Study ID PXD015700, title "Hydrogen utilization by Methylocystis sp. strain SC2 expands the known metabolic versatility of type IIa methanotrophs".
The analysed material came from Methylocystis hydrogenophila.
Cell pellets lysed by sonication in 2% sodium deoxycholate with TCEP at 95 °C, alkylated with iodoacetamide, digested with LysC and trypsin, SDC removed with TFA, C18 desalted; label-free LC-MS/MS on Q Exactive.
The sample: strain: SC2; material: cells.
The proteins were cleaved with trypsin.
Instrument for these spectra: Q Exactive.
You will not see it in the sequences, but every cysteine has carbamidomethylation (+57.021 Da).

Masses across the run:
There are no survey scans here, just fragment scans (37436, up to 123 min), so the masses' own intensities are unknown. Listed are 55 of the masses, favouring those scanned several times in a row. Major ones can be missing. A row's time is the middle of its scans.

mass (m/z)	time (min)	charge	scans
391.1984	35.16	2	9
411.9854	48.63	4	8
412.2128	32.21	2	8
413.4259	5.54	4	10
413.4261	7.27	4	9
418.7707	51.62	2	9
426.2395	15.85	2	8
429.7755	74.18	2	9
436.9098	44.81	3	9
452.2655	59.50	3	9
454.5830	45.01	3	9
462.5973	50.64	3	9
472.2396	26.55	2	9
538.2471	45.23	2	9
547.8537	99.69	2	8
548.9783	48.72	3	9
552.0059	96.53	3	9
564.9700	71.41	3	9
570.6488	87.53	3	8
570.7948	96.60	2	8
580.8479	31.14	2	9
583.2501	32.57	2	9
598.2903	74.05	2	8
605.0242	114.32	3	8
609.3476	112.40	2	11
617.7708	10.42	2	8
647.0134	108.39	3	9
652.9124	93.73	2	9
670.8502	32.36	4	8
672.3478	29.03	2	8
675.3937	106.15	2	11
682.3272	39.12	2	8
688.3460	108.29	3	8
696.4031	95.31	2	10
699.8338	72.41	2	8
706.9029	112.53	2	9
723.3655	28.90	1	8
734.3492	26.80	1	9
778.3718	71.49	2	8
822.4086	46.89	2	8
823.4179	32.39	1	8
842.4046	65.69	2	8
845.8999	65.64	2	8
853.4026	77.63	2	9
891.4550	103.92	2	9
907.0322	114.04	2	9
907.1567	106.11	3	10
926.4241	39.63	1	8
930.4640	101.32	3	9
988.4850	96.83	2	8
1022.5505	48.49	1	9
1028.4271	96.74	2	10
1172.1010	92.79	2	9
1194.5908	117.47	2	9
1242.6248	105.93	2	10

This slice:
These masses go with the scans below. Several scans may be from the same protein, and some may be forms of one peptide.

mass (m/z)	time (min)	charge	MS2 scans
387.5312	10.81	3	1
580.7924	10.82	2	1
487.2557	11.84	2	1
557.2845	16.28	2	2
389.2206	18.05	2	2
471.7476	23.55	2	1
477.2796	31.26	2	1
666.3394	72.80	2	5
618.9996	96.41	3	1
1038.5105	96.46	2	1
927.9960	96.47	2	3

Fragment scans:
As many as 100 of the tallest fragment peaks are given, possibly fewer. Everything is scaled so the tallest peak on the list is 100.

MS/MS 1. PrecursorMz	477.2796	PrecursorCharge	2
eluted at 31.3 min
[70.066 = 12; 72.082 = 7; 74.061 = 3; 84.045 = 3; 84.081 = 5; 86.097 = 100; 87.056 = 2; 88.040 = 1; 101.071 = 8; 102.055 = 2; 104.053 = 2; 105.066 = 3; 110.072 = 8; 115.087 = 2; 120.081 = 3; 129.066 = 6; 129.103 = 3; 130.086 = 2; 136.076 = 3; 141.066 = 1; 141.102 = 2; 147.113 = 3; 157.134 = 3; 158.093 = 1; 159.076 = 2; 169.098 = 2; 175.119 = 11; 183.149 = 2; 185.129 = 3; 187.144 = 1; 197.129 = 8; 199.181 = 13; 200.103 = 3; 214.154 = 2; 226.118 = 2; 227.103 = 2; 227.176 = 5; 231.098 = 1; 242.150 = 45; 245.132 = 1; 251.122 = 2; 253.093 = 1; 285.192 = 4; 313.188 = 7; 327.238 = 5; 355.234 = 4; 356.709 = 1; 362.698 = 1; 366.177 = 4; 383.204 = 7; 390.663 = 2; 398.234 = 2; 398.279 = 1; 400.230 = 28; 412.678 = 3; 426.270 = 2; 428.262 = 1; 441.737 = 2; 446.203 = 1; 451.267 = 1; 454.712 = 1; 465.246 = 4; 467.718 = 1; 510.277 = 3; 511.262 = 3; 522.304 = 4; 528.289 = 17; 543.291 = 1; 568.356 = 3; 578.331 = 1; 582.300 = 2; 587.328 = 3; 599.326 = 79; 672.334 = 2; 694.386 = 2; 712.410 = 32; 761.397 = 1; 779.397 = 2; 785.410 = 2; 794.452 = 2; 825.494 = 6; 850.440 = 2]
Top hit: GALIAQPQR 99%
From: Probable periplasmic serine endoprotease DegP-like (F7D13_03825, A0ABX6EM59, Methylocystis rosea)
Assigned peaks: {"70.066": "immonium P", "84.045": "immonium Q-17", "86.097": "immonium L/I", "101.071": "a2", "129.066": "b2", "157.134": "internal AL-28", "158.093": "y1-17", "175.119": "y1", "185.129": "internal AL", "199.181": "internal LI-28", "200.103": "internal AQ", "214.154": "a3", "226.118": "internal QP", "227.176": "internal LI", "242.150": "b3", "313.188": "internal IAQ", "327.238": "a4", "355.234": "b4", "356.709": "y6^2", "383.204": "y3-17", "398.279": "a5", "400.230": "y3", "426.270": "b5", "510.277": "y4-18", "511.262": "y4-17", "528.289": "y4", "582.300": "y5-17", "599.326": "y5", "712.410": "y6", "825.494": "y7"}

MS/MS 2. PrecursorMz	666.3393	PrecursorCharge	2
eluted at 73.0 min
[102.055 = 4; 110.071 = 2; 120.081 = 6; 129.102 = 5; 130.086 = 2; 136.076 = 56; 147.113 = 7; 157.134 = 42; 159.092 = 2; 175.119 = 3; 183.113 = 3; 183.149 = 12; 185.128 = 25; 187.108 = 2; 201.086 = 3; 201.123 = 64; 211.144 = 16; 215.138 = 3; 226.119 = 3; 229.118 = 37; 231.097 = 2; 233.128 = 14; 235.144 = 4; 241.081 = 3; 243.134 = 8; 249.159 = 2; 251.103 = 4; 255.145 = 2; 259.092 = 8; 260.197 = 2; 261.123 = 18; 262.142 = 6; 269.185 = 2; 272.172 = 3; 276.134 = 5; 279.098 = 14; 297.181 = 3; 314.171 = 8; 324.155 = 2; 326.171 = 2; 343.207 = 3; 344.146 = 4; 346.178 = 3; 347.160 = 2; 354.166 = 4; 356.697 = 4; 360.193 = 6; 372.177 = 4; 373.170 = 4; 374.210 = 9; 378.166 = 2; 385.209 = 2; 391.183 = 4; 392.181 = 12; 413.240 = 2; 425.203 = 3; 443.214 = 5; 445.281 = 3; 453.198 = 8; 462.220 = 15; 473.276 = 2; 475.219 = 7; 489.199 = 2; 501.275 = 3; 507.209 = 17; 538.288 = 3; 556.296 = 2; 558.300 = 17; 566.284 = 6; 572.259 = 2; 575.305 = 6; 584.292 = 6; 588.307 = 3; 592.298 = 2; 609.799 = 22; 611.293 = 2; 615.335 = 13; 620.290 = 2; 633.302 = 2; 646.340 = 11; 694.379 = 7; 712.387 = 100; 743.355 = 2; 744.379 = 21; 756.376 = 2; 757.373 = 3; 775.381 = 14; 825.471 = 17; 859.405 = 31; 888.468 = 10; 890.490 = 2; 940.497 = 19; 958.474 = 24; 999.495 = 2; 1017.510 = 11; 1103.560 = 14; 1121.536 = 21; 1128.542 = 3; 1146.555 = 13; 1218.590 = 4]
Top hit: LPYVDWGSAAPR 99%
From: Probable periplasmic serine endoprotease DegP-like (F7D13_03825, A0ABX6EM59, Methylocystis rosea)
Assigned peaks: {"136.076": "immonium Y", "159.092": "immonium W", "175.119": "y1", "183.149": "a2", "211.144": "b2", "255.145": "y2-17", "272.172": "y2", "343.207": "y3", "360.193": "internal PYV", "374.210": "b3", "378.166": "internal YVD", "445.281": "a4", "473.276": "b4", "475.219": "internal PYVD", "501.275": "y5", "558.300": "y6", "588.307": "b5", "609.799": "y11^2", "744.379": "y7", "756.376": "b6-18", "859.405": "y8", "958.474": "y9", "1121.536": "y10", "1218.590": "y11"}
Likely interfering peptide: DLYDLPPEELK [z=2] - y1 147.113, b2 229.118, y2 260.197, b3 392.181, b4 507.209, y5 615.335, b5 620.290, y6 712.387, y7 825.471, y8 940.497, y9 1103.560

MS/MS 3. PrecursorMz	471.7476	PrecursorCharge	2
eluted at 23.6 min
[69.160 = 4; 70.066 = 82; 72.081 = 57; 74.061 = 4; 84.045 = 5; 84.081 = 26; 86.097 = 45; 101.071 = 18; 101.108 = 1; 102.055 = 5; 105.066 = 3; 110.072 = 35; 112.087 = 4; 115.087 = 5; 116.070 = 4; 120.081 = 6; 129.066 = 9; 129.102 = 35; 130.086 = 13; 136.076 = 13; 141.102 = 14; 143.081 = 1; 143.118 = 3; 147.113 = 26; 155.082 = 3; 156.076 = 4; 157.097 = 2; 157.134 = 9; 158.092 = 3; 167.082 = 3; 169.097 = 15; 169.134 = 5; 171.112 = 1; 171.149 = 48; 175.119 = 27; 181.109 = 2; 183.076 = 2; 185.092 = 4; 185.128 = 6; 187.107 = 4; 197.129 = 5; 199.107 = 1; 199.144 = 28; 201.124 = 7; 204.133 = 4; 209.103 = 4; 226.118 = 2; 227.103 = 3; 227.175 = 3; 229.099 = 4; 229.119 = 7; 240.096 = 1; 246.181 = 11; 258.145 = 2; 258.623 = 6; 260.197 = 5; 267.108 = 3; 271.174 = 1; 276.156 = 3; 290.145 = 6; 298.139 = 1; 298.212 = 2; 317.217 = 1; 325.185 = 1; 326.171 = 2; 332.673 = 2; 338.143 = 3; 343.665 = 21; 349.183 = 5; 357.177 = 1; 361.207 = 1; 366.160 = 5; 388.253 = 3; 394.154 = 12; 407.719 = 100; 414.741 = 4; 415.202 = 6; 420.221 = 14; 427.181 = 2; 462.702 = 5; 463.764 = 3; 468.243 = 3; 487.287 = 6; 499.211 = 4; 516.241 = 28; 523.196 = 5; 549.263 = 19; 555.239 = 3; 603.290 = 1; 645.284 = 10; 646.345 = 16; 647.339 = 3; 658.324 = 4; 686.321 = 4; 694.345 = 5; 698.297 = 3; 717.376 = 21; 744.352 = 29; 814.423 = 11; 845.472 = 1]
Top hit: GAPAEEAGLK 99%
From: Probable periplasmic serine endoprotease DegP-like (F7D13_03825, A0ABX6EM59, Methylocystis rosea)
Assigned peaks: {"70.066": "immonium P", "84.045": "immonium E-18", "84.081": "immonium K-17", "86.097": "immonium L/I", "101.071": "a2", "101.108": "immonium K", "102.055": "immonium E", "129.066": "b2", "129.102": "y1-18", "130.086": "y1-17", "147.113": "y1", "226.118": "b3", "260.197": "y2", "298.139": "internal PAE", "317.217": "y3", "388.253": "y4", "407.719": "y8^2", "427.181": "internal PAEE", "555.239": "b6", "646.345": "y6", "717.376": "y7", "814.423": "y8"}

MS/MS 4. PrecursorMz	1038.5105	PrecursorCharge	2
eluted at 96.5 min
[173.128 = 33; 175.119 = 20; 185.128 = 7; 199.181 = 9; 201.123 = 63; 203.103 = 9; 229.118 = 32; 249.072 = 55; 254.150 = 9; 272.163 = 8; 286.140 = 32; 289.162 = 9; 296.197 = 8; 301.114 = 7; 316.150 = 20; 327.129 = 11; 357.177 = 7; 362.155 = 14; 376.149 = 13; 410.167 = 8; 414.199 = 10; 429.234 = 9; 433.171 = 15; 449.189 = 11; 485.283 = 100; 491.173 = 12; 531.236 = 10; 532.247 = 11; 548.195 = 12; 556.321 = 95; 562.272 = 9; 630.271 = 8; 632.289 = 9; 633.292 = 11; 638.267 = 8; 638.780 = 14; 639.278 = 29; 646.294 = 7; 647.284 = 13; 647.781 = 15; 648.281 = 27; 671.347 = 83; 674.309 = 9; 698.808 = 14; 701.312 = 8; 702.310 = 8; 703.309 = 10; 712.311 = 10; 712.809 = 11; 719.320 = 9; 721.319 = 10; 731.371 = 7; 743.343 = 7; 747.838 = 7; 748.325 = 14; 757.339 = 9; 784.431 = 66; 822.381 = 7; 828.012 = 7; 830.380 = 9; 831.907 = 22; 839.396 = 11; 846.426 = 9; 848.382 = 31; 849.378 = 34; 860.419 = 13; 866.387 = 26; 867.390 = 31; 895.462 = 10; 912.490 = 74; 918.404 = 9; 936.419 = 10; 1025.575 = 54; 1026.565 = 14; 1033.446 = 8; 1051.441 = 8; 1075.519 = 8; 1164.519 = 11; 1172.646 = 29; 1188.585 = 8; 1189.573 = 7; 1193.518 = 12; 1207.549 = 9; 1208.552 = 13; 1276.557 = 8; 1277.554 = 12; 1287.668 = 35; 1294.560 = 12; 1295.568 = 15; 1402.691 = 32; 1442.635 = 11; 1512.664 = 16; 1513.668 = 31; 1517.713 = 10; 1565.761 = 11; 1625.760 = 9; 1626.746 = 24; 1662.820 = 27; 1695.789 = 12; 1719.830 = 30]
Top hit: DIGAGPYDDFLQIDAPVNR 90%
From: Probable periplasmic serine endoprotease DegP-like (F7D13_03825, A0ABX6EM59, Methylocystis rosea)
Assigned peaks: {"175.119": "y1", "201.123": "a2", "229.118": "b2", "286.140": "b3", "289.162": "y2", "357.177": "b4", "376.149": "internal PYD", "414.199": "b5", "433.171": "internal GPYD", "485.283": "y4", "556.321": "y5", "671.347": "y6", "674.309": "b7", "784.431": "y7", "831.907": "y14^2", "860.419": "y15^2", "895.462": "y8-17", "912.490": "y8", "1025.575": "y9", "1051.441": "b10", "1164.519": "b11", "1172.646": "y10", "1287.668": "y11", "1402.691": "y12", "1565.761": "y13", "1662.820": "y14", "1719.830": "y15"}

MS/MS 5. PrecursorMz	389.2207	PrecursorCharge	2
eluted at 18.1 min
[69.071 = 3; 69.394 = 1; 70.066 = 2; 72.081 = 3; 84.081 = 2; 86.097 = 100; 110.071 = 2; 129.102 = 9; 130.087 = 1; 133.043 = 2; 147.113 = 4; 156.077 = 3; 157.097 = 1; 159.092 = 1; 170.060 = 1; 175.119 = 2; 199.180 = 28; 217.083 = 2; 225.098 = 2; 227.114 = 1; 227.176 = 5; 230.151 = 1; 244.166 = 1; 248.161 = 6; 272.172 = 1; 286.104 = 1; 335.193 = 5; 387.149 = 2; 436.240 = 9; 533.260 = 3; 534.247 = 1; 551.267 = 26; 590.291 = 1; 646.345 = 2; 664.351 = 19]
Top hit: ILDTSTK 99%
From: Small ribosomal subunit protein uS10 (rpsJ, A0A3G8M8I7, Methylocystis rosea)
Assigned peaks: {"84.081": "immonium K-17", "86.097": "immonium L/I", "129.102": "y1-18", "130.087": "y1-17", "147.113": "y1", "199.180": "a2", "217.083": "internal DT", "227.176": "b2", "230.151": "y2-18", "248.161": "y2", "335.193": "y3", "436.240": "y4", "533.260": "y5-18", "551.267": "y5", "646.345": "y6-18", "664.351": "y6"}

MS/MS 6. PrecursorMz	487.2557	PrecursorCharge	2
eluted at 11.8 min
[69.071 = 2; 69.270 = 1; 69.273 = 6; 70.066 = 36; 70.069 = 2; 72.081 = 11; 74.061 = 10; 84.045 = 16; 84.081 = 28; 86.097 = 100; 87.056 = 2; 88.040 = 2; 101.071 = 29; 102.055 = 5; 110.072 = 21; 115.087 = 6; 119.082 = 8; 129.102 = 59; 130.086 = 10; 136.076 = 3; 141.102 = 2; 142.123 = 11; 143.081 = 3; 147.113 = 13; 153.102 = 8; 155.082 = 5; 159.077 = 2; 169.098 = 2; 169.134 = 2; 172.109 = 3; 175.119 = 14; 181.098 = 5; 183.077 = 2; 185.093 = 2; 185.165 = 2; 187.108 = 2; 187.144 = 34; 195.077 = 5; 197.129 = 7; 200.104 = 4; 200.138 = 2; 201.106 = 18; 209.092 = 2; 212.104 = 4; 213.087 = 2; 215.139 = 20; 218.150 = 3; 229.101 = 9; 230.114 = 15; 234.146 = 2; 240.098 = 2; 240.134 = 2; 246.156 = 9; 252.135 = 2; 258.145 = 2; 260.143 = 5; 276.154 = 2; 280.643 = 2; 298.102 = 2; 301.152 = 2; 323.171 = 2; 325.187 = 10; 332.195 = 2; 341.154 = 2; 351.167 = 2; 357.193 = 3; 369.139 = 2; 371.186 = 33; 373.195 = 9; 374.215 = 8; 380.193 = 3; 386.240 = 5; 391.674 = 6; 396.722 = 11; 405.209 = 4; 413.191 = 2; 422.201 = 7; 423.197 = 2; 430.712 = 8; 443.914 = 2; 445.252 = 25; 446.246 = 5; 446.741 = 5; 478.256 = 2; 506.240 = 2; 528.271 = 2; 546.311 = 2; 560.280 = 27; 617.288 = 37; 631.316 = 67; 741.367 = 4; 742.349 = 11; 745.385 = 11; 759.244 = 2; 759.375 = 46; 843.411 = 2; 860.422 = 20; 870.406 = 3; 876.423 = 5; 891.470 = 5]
Top hit: ITQADAQAR 99%
From: RND transporter (LMG27198_13500, A0A9W6GSY3, Methylocystis echinoides)
Assigned peaks: {"74.061": "immonium T", "84.045": "immonium Q-17", "86.097": "immonium L/I", "88.040": "immonium D", "101.071": "immonium Q", "172.109": "internal QA-28", "175.119": "y1", "187.144": "a2", "197.129": "b2-18", "200.104": "internal QA", "212.104": "internal TQ-18", "215.139": "b2", "230.114": "internal TQ", "246.156": "y2", "280.643": "y5^2", "301.152": "internal TQA", "325.187": "b3-18", "371.186": "y7-18^2", "374.215": "y3", "380.193": "y7^2", "422.201": "y8-17^2", "430.712": "y8^2", "445.252": "y4", "478.256": "precursor-18^2", "560.280": "y5", "631.316": "y6", "741.367": "y7-18", "742.349": "y7-17", "759.375": "y7", "860.422": "y8"}

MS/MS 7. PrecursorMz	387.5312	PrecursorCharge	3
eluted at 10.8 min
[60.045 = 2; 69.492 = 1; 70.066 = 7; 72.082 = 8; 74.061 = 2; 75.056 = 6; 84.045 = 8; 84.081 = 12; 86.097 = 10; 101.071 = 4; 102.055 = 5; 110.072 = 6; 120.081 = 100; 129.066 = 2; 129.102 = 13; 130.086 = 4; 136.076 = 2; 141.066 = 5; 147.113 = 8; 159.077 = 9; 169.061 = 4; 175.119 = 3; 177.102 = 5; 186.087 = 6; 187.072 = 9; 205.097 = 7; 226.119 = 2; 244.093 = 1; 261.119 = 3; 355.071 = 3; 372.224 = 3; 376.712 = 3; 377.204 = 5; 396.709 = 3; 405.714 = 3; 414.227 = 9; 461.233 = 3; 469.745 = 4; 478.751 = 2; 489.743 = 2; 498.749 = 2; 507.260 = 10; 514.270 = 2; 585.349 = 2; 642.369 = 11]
Top hit: FGEGQGGRPQK 99%
From: Probable periplasmic serine endoprotease DegP-like (F7D13_03825, A0ABX6EM59, Methylocystis rosea)
Assigned peaks: {"70.066": "immonium P", "74.061": "y1^2", "84.045": "immonium E-18", "84.081": "immonium K-17", "101.071": "immonium Q", "102.055": "immonium E", "120.081": "immonium F", "129.102": "y1-18", "130.086": "y1-17", "147.113": "y1", "159.077": "internal GE-28", "169.061": "internal GE-18", "177.102": "a2", "186.087": "internal GQ", "187.072": "internal GE", "205.097": "b2", "226.119": "internal PQ", "244.093": "internal GEG", "372.224": "y3", "377.204": "y7-17^2", "405.714": "y8-17^2", "414.227": "y8^2", "469.745": "y9-18^2", "478.751": "y9^2", "498.749": "y10-17^2", "507.260": "y10^2", "585.349": "y5", "642.369": "y6"}

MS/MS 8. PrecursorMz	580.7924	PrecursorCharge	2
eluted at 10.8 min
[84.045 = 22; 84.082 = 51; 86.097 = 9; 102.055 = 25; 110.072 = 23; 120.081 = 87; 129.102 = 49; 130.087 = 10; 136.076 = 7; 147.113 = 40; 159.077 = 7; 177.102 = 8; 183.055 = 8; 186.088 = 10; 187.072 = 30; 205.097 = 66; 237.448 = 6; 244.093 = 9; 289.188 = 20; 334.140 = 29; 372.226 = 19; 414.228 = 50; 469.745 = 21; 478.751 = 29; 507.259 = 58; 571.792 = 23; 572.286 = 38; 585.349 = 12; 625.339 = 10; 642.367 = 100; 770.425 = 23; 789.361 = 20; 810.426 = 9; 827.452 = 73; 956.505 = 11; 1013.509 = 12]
Same neutral mass as scan 7, in a different charge state and at about the same time. Recurring here: that scan's b2, y1, y3, y5, y6, y8^2, y9^2 and y10^2.
Top hit: FGEGQGGRPQK 99%
From: Probable periplasmic serine endoprotease DegP-like (F7D13_03825, A0ABX6EM59, Methylocystis rosea)
Assigned peaks: {"84.045": "immonium E-18", "84.082": "immonium K-17", "102.055": "immonium E", "120.081": "immonium F", "129.102": "y1-18", "130.087": "y1-17", "147.113": "y1", "159.077": "internal GE-28", "177.102": "a2", "186.088": "internal GQ", "187.072": "internal GE", "205.097": "b2", "244.093": "internal GEG", "334.140": "b3", "372.226": "y3", "414.228": "y8^2", "469.745": "y9-18^2", "478.751": "y9^2", "507.259": "y10^2", "571.792": "precursor-18^2", "572.286": "precursor-17^2", "585.349": "y5", "625.339": "y6-17", "642.367": "y6", "770.425": "y7", "789.361": "b8", "810.426": "y8-17", "827.452": "y8", "956.505": "y9", "1013.509": "y10"}

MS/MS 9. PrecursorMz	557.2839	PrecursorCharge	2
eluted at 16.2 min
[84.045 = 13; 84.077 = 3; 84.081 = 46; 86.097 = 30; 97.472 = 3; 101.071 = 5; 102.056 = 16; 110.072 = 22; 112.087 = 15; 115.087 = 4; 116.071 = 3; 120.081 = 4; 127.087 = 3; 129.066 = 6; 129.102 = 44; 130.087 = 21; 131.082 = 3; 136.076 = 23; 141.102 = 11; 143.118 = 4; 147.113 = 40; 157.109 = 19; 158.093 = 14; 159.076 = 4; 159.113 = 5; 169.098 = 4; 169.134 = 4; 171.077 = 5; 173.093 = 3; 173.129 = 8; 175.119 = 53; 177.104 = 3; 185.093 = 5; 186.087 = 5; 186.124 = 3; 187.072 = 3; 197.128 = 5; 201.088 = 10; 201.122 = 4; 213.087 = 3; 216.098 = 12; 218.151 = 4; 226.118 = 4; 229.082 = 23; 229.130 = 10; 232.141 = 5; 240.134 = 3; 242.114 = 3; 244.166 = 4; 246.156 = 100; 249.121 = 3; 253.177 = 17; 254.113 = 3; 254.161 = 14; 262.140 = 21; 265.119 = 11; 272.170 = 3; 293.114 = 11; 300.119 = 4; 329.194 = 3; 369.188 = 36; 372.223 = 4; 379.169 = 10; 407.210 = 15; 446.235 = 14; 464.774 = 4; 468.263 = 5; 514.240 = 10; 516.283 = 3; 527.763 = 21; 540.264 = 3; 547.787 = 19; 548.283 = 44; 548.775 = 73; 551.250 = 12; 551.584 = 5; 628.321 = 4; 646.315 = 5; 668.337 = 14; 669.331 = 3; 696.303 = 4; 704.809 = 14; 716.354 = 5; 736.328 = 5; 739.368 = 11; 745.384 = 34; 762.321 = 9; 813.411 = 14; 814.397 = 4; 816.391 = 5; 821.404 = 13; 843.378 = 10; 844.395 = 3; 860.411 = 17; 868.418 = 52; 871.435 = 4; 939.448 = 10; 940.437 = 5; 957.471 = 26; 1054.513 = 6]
Top hit: RPDVAEAEAR 99%
From: RND transporter (LMG27198_13500, A0A9W6GSY3, Methylocystis echinoides)
Assigned peaks: {"84.045": "immonium E-18", "102.056": "immonium E", "112.087": "immonium R-17", "157.109": "y1-18", "158.093": "y1-17", "173.093": "internal AE-28", "175.119": "y1", "185.093": "internal PD-28", "201.088": "internal AE", "213.087": "internal PD", "229.130": "y2-17", "246.156": "y2", "254.161": "b2", "369.188": "b3", "446.235": "y4", "548.283": "precursor-18^2", "548.775": "precursor-17^2", "646.315": "y6", "668.337": "b6", "739.368": "b7", "745.384": "y7", "843.378": "y8-17", "860.411": "y8", "868.418": "b8", "939.448": "b9", "940.437": "y9-17", "957.471": "y9"}

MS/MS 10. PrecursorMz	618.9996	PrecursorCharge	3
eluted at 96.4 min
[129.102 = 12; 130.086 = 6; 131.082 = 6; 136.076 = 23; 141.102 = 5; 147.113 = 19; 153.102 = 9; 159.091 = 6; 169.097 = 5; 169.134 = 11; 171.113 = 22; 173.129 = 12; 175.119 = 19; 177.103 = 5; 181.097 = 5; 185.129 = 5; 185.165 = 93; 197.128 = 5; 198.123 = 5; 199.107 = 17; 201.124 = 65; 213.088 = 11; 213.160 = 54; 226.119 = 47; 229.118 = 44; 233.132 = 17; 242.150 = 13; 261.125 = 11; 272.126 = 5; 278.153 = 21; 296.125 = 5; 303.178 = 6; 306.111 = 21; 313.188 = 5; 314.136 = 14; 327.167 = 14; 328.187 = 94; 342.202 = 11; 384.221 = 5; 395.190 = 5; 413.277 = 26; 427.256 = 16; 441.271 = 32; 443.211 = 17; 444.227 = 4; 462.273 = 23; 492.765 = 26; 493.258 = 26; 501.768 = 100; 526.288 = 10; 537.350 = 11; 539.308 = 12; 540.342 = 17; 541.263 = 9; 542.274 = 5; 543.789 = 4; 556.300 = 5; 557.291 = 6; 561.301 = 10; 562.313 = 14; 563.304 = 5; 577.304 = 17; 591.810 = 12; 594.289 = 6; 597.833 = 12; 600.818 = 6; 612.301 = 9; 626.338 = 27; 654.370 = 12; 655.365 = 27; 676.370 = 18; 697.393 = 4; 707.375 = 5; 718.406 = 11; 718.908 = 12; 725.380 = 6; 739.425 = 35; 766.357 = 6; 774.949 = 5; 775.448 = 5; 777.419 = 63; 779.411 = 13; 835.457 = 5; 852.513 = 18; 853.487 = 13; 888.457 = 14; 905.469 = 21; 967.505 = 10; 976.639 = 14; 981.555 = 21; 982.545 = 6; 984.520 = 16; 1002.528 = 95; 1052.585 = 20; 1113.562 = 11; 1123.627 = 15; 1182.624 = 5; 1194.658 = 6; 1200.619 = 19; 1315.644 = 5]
Top hit: VLDIVDPTPQTVDALMK 99%
From: Small ribosomal subunit protein uS10 (rpsJ, A0A3G8M8I7, Methylocystis rosea)
Assigned peaks: {"129.102": "y1-18", "130.086": "y1-17", "147.113": "y1", "171.113": "internal PT-28", "173.129": "internal TV-28", "181.097": "internal PT-18", "185.129": "internal AL", "185.165": "a2", "198.123": "internal PQ-28", "199.107": "internal PT", "201.124": "internal TV", "213.088": "internal DP", "213.160": "b2", "226.119": "internal PQ", "229.118": "internal LD", "261.125": "y2-17", "278.153": "y2", "296.125": "internal DPT-18", "314.136": "internal DPT", "327.167": "internal TPQ", "328.187": "b3", "342.202": "internal LDI", "413.277": "a4", "441.271": "b4", "443.211": "internal DIVD", "462.273": "y4", "492.765": "y9-18^2", "493.258": "y9-17^2", "501.768": "y9^2", "540.342": "b5", "541.263": "internal PQTVD", "577.304": "y5", "591.810": "y11-18^2", "600.818": "y11^2", "612.301": "internal PQTVDA", "655.365": "b6", "676.370": "y6", "777.419": "y7", "835.457": "b8-18", "888.457": "y8-17", "905.469": "y8", "984.520": "y9-18", "1002.528": "y9", "1182.624": "y11-18", "1200.619": "y11", "1315.644": "y12"}

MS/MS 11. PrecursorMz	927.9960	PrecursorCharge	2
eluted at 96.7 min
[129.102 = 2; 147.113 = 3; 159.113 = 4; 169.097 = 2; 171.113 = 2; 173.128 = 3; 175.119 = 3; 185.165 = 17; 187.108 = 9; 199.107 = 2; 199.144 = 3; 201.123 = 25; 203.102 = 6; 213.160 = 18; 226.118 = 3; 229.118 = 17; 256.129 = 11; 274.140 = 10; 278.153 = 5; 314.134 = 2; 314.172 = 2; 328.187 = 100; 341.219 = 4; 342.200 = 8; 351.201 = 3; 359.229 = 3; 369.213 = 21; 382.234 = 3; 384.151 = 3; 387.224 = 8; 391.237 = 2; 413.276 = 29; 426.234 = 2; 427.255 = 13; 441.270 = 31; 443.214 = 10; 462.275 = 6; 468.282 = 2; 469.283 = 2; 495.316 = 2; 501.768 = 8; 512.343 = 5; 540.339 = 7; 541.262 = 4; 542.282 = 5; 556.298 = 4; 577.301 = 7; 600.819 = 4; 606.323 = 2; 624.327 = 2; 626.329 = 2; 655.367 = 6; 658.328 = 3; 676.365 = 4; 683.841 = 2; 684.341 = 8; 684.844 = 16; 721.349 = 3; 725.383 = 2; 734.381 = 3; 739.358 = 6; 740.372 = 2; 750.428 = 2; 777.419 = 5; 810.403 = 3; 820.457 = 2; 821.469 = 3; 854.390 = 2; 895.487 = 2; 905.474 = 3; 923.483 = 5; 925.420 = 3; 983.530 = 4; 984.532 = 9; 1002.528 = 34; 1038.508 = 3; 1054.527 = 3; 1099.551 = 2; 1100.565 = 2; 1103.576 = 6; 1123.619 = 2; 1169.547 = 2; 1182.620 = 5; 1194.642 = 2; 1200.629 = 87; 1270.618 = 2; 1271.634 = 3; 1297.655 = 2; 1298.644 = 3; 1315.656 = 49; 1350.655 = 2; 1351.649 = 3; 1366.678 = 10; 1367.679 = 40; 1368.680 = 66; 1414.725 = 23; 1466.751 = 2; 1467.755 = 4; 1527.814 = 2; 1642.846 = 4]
Same neutral mass as scan 10, at another charge and at about the same time. Shared peaks include that scan's y6, y7, y8, y9, y9^2, y11, y11^2 and y12.
Top hit: VLDIVDPTPQTVDALMK 99%
From: Small ribosomal subunit protein uS10 (rpsJ, A0A3G8M8I7, Methylocystis rosea)
Assigned peaks: {"129.102": "y1-18", "147.113": "y1", "171.113": "internal PT-28", "173.128": "internal TV-28", "185.165": "a2", "199.107": "internal PT", "201.123": "internal TV", "213.160": "b2", "226.118": "internal PQ", "229.118": "internal LD", "278.153": "y2", "314.134": "internal DPT", "328.187": "b3", "342.200": "internal LDI", "391.237": "y3", "413.276": "a4", "426.234": "internal PQTV", "441.270": "b4", "443.214": "internal DIVD", "462.275": "y4", "501.768": "y9^2", "512.343": "a5", "540.339": "b5", "541.262": "internal PQTVD", "577.301": "y5", "600.819": "y11^2", "655.367": "b6", "658.328": "y12^2", "676.365": "y6", "777.419": "y7", "905.474": "y8", "1002.528": "y9", "1103.576": "y10", "1182.620": "y11-18", "1200.629": "y11", "1297.655": "y12-18", "1315.656": "y12", "1414.725": "y13", "1527.814": "y14", "1642.846": "y15"}
Likely interfering peptide: SVSLVPGNDYAFSINLR [z=2] - y1 175.119, b2 187.108, b3 274.140, b4 387.224, y8 983.530, y12 1366.678

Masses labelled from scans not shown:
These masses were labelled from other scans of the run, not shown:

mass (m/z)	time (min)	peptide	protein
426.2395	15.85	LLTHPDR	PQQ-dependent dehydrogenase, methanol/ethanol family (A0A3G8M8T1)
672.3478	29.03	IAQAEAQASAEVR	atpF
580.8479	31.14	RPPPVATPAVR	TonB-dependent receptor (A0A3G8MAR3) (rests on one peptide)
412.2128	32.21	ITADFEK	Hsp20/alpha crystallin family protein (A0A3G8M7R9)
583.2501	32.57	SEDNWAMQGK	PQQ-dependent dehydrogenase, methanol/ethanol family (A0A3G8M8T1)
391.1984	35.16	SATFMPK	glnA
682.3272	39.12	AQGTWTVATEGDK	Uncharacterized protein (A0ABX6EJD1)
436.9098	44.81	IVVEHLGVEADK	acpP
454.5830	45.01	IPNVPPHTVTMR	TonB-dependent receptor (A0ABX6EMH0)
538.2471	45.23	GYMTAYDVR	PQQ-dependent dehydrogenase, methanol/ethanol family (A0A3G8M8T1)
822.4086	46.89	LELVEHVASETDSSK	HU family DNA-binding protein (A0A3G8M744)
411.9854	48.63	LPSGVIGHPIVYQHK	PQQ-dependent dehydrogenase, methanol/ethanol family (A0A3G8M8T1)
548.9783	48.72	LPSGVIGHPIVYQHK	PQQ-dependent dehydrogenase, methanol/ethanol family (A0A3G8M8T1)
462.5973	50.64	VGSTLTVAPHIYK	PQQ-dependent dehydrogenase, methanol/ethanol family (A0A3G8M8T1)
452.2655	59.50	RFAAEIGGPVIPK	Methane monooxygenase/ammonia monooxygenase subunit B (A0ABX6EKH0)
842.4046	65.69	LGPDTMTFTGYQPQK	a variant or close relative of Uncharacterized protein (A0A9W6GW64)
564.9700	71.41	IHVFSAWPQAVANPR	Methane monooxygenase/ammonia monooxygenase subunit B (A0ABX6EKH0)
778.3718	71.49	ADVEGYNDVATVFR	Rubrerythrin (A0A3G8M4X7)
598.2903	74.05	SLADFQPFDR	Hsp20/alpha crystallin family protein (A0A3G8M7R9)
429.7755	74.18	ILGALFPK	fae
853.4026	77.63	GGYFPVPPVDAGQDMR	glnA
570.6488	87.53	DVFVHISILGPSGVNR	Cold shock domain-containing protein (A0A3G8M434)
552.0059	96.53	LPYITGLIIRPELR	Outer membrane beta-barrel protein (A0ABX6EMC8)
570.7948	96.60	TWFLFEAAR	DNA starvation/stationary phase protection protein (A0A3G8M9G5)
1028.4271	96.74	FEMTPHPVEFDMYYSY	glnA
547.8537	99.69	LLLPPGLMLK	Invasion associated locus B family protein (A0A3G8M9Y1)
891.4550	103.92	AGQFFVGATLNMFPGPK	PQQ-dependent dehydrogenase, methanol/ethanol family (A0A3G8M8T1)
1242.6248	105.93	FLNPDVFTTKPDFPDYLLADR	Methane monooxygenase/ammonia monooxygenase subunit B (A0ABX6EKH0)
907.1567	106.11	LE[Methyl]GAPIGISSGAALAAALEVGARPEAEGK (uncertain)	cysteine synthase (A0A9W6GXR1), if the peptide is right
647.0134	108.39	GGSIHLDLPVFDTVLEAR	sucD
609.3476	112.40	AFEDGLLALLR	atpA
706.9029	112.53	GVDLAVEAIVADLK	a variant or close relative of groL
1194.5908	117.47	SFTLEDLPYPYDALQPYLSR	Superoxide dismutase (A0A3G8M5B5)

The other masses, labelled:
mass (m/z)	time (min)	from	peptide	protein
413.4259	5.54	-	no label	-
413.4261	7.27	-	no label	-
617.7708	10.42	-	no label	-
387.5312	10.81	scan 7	FGEGQGGRPQK	Probable periplasmic serine endoprotease DegP-like (A0ABX6EM59)
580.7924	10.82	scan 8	FGEGQGGRPQK	Probable periplasmic serine endoprotease DegP-like (A0ABX6EM59)
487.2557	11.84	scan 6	ITQADAQAR	RND transporter (A0A9W6GSY3)
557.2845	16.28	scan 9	RPDVAEAEAR	RND transporter (A0A9W6GSY3)
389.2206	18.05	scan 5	ILDTSTK	rpsJ
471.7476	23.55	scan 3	GAPAEEAGLK	Probable periplasmic serine endoprotease DegP-like (A0ABX6EM59)
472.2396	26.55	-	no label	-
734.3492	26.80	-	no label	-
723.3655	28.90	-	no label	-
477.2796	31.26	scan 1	GALIAQPQR	Probable periplasmic serine endoprotease DegP-like (A0ABX6EM59)
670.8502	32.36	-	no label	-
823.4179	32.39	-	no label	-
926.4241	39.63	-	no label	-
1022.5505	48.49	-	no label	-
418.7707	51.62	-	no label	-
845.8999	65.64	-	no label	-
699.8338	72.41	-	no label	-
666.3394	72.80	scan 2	LPYVDWGSAAPR	Probable periplasmic serine endoprotease DegP-like (A0ABX6EM59)
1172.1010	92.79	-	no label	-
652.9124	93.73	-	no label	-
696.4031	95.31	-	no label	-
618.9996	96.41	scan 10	VLDIVDPTPQTVDALMK	rpsJ
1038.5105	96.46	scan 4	DIGAGPYDDFLQIDAPVNR	Probable periplasmic serine endoprotease DegP-like (A0ABX6EM59)
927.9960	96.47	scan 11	VLDIVDPTPQTVDALMK	rpsJ
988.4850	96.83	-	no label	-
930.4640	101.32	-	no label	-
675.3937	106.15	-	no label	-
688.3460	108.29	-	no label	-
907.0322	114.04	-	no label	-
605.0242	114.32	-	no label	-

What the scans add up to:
- Scans 1, 2, 3, 4, 7 and 8: 5 peptides of Probable periplasmic serine endoprotease DegP-like (F7D13_03825, A0ABX6EM59, Methylocystis rosea). These scans cover residues 85-95, 160-171, 200-218 and 298-316 of its 482 residues.
- Scans 5, 10 and 11: 2 peptides of Small ribosomal subunit protein uS10 (rpsJ, A0A3G8M8I7, Methylocystis rosea). These scans cover residues 17-23 and 73-89 of its 102 residues.
- Scans 6 and 9: 2 peptides of RND transporter (LMG27198_13500, A0A9W6GSY3, Methylocystis echinoides). These scans cover residues 104-112 and 329-338 of its 531 residues.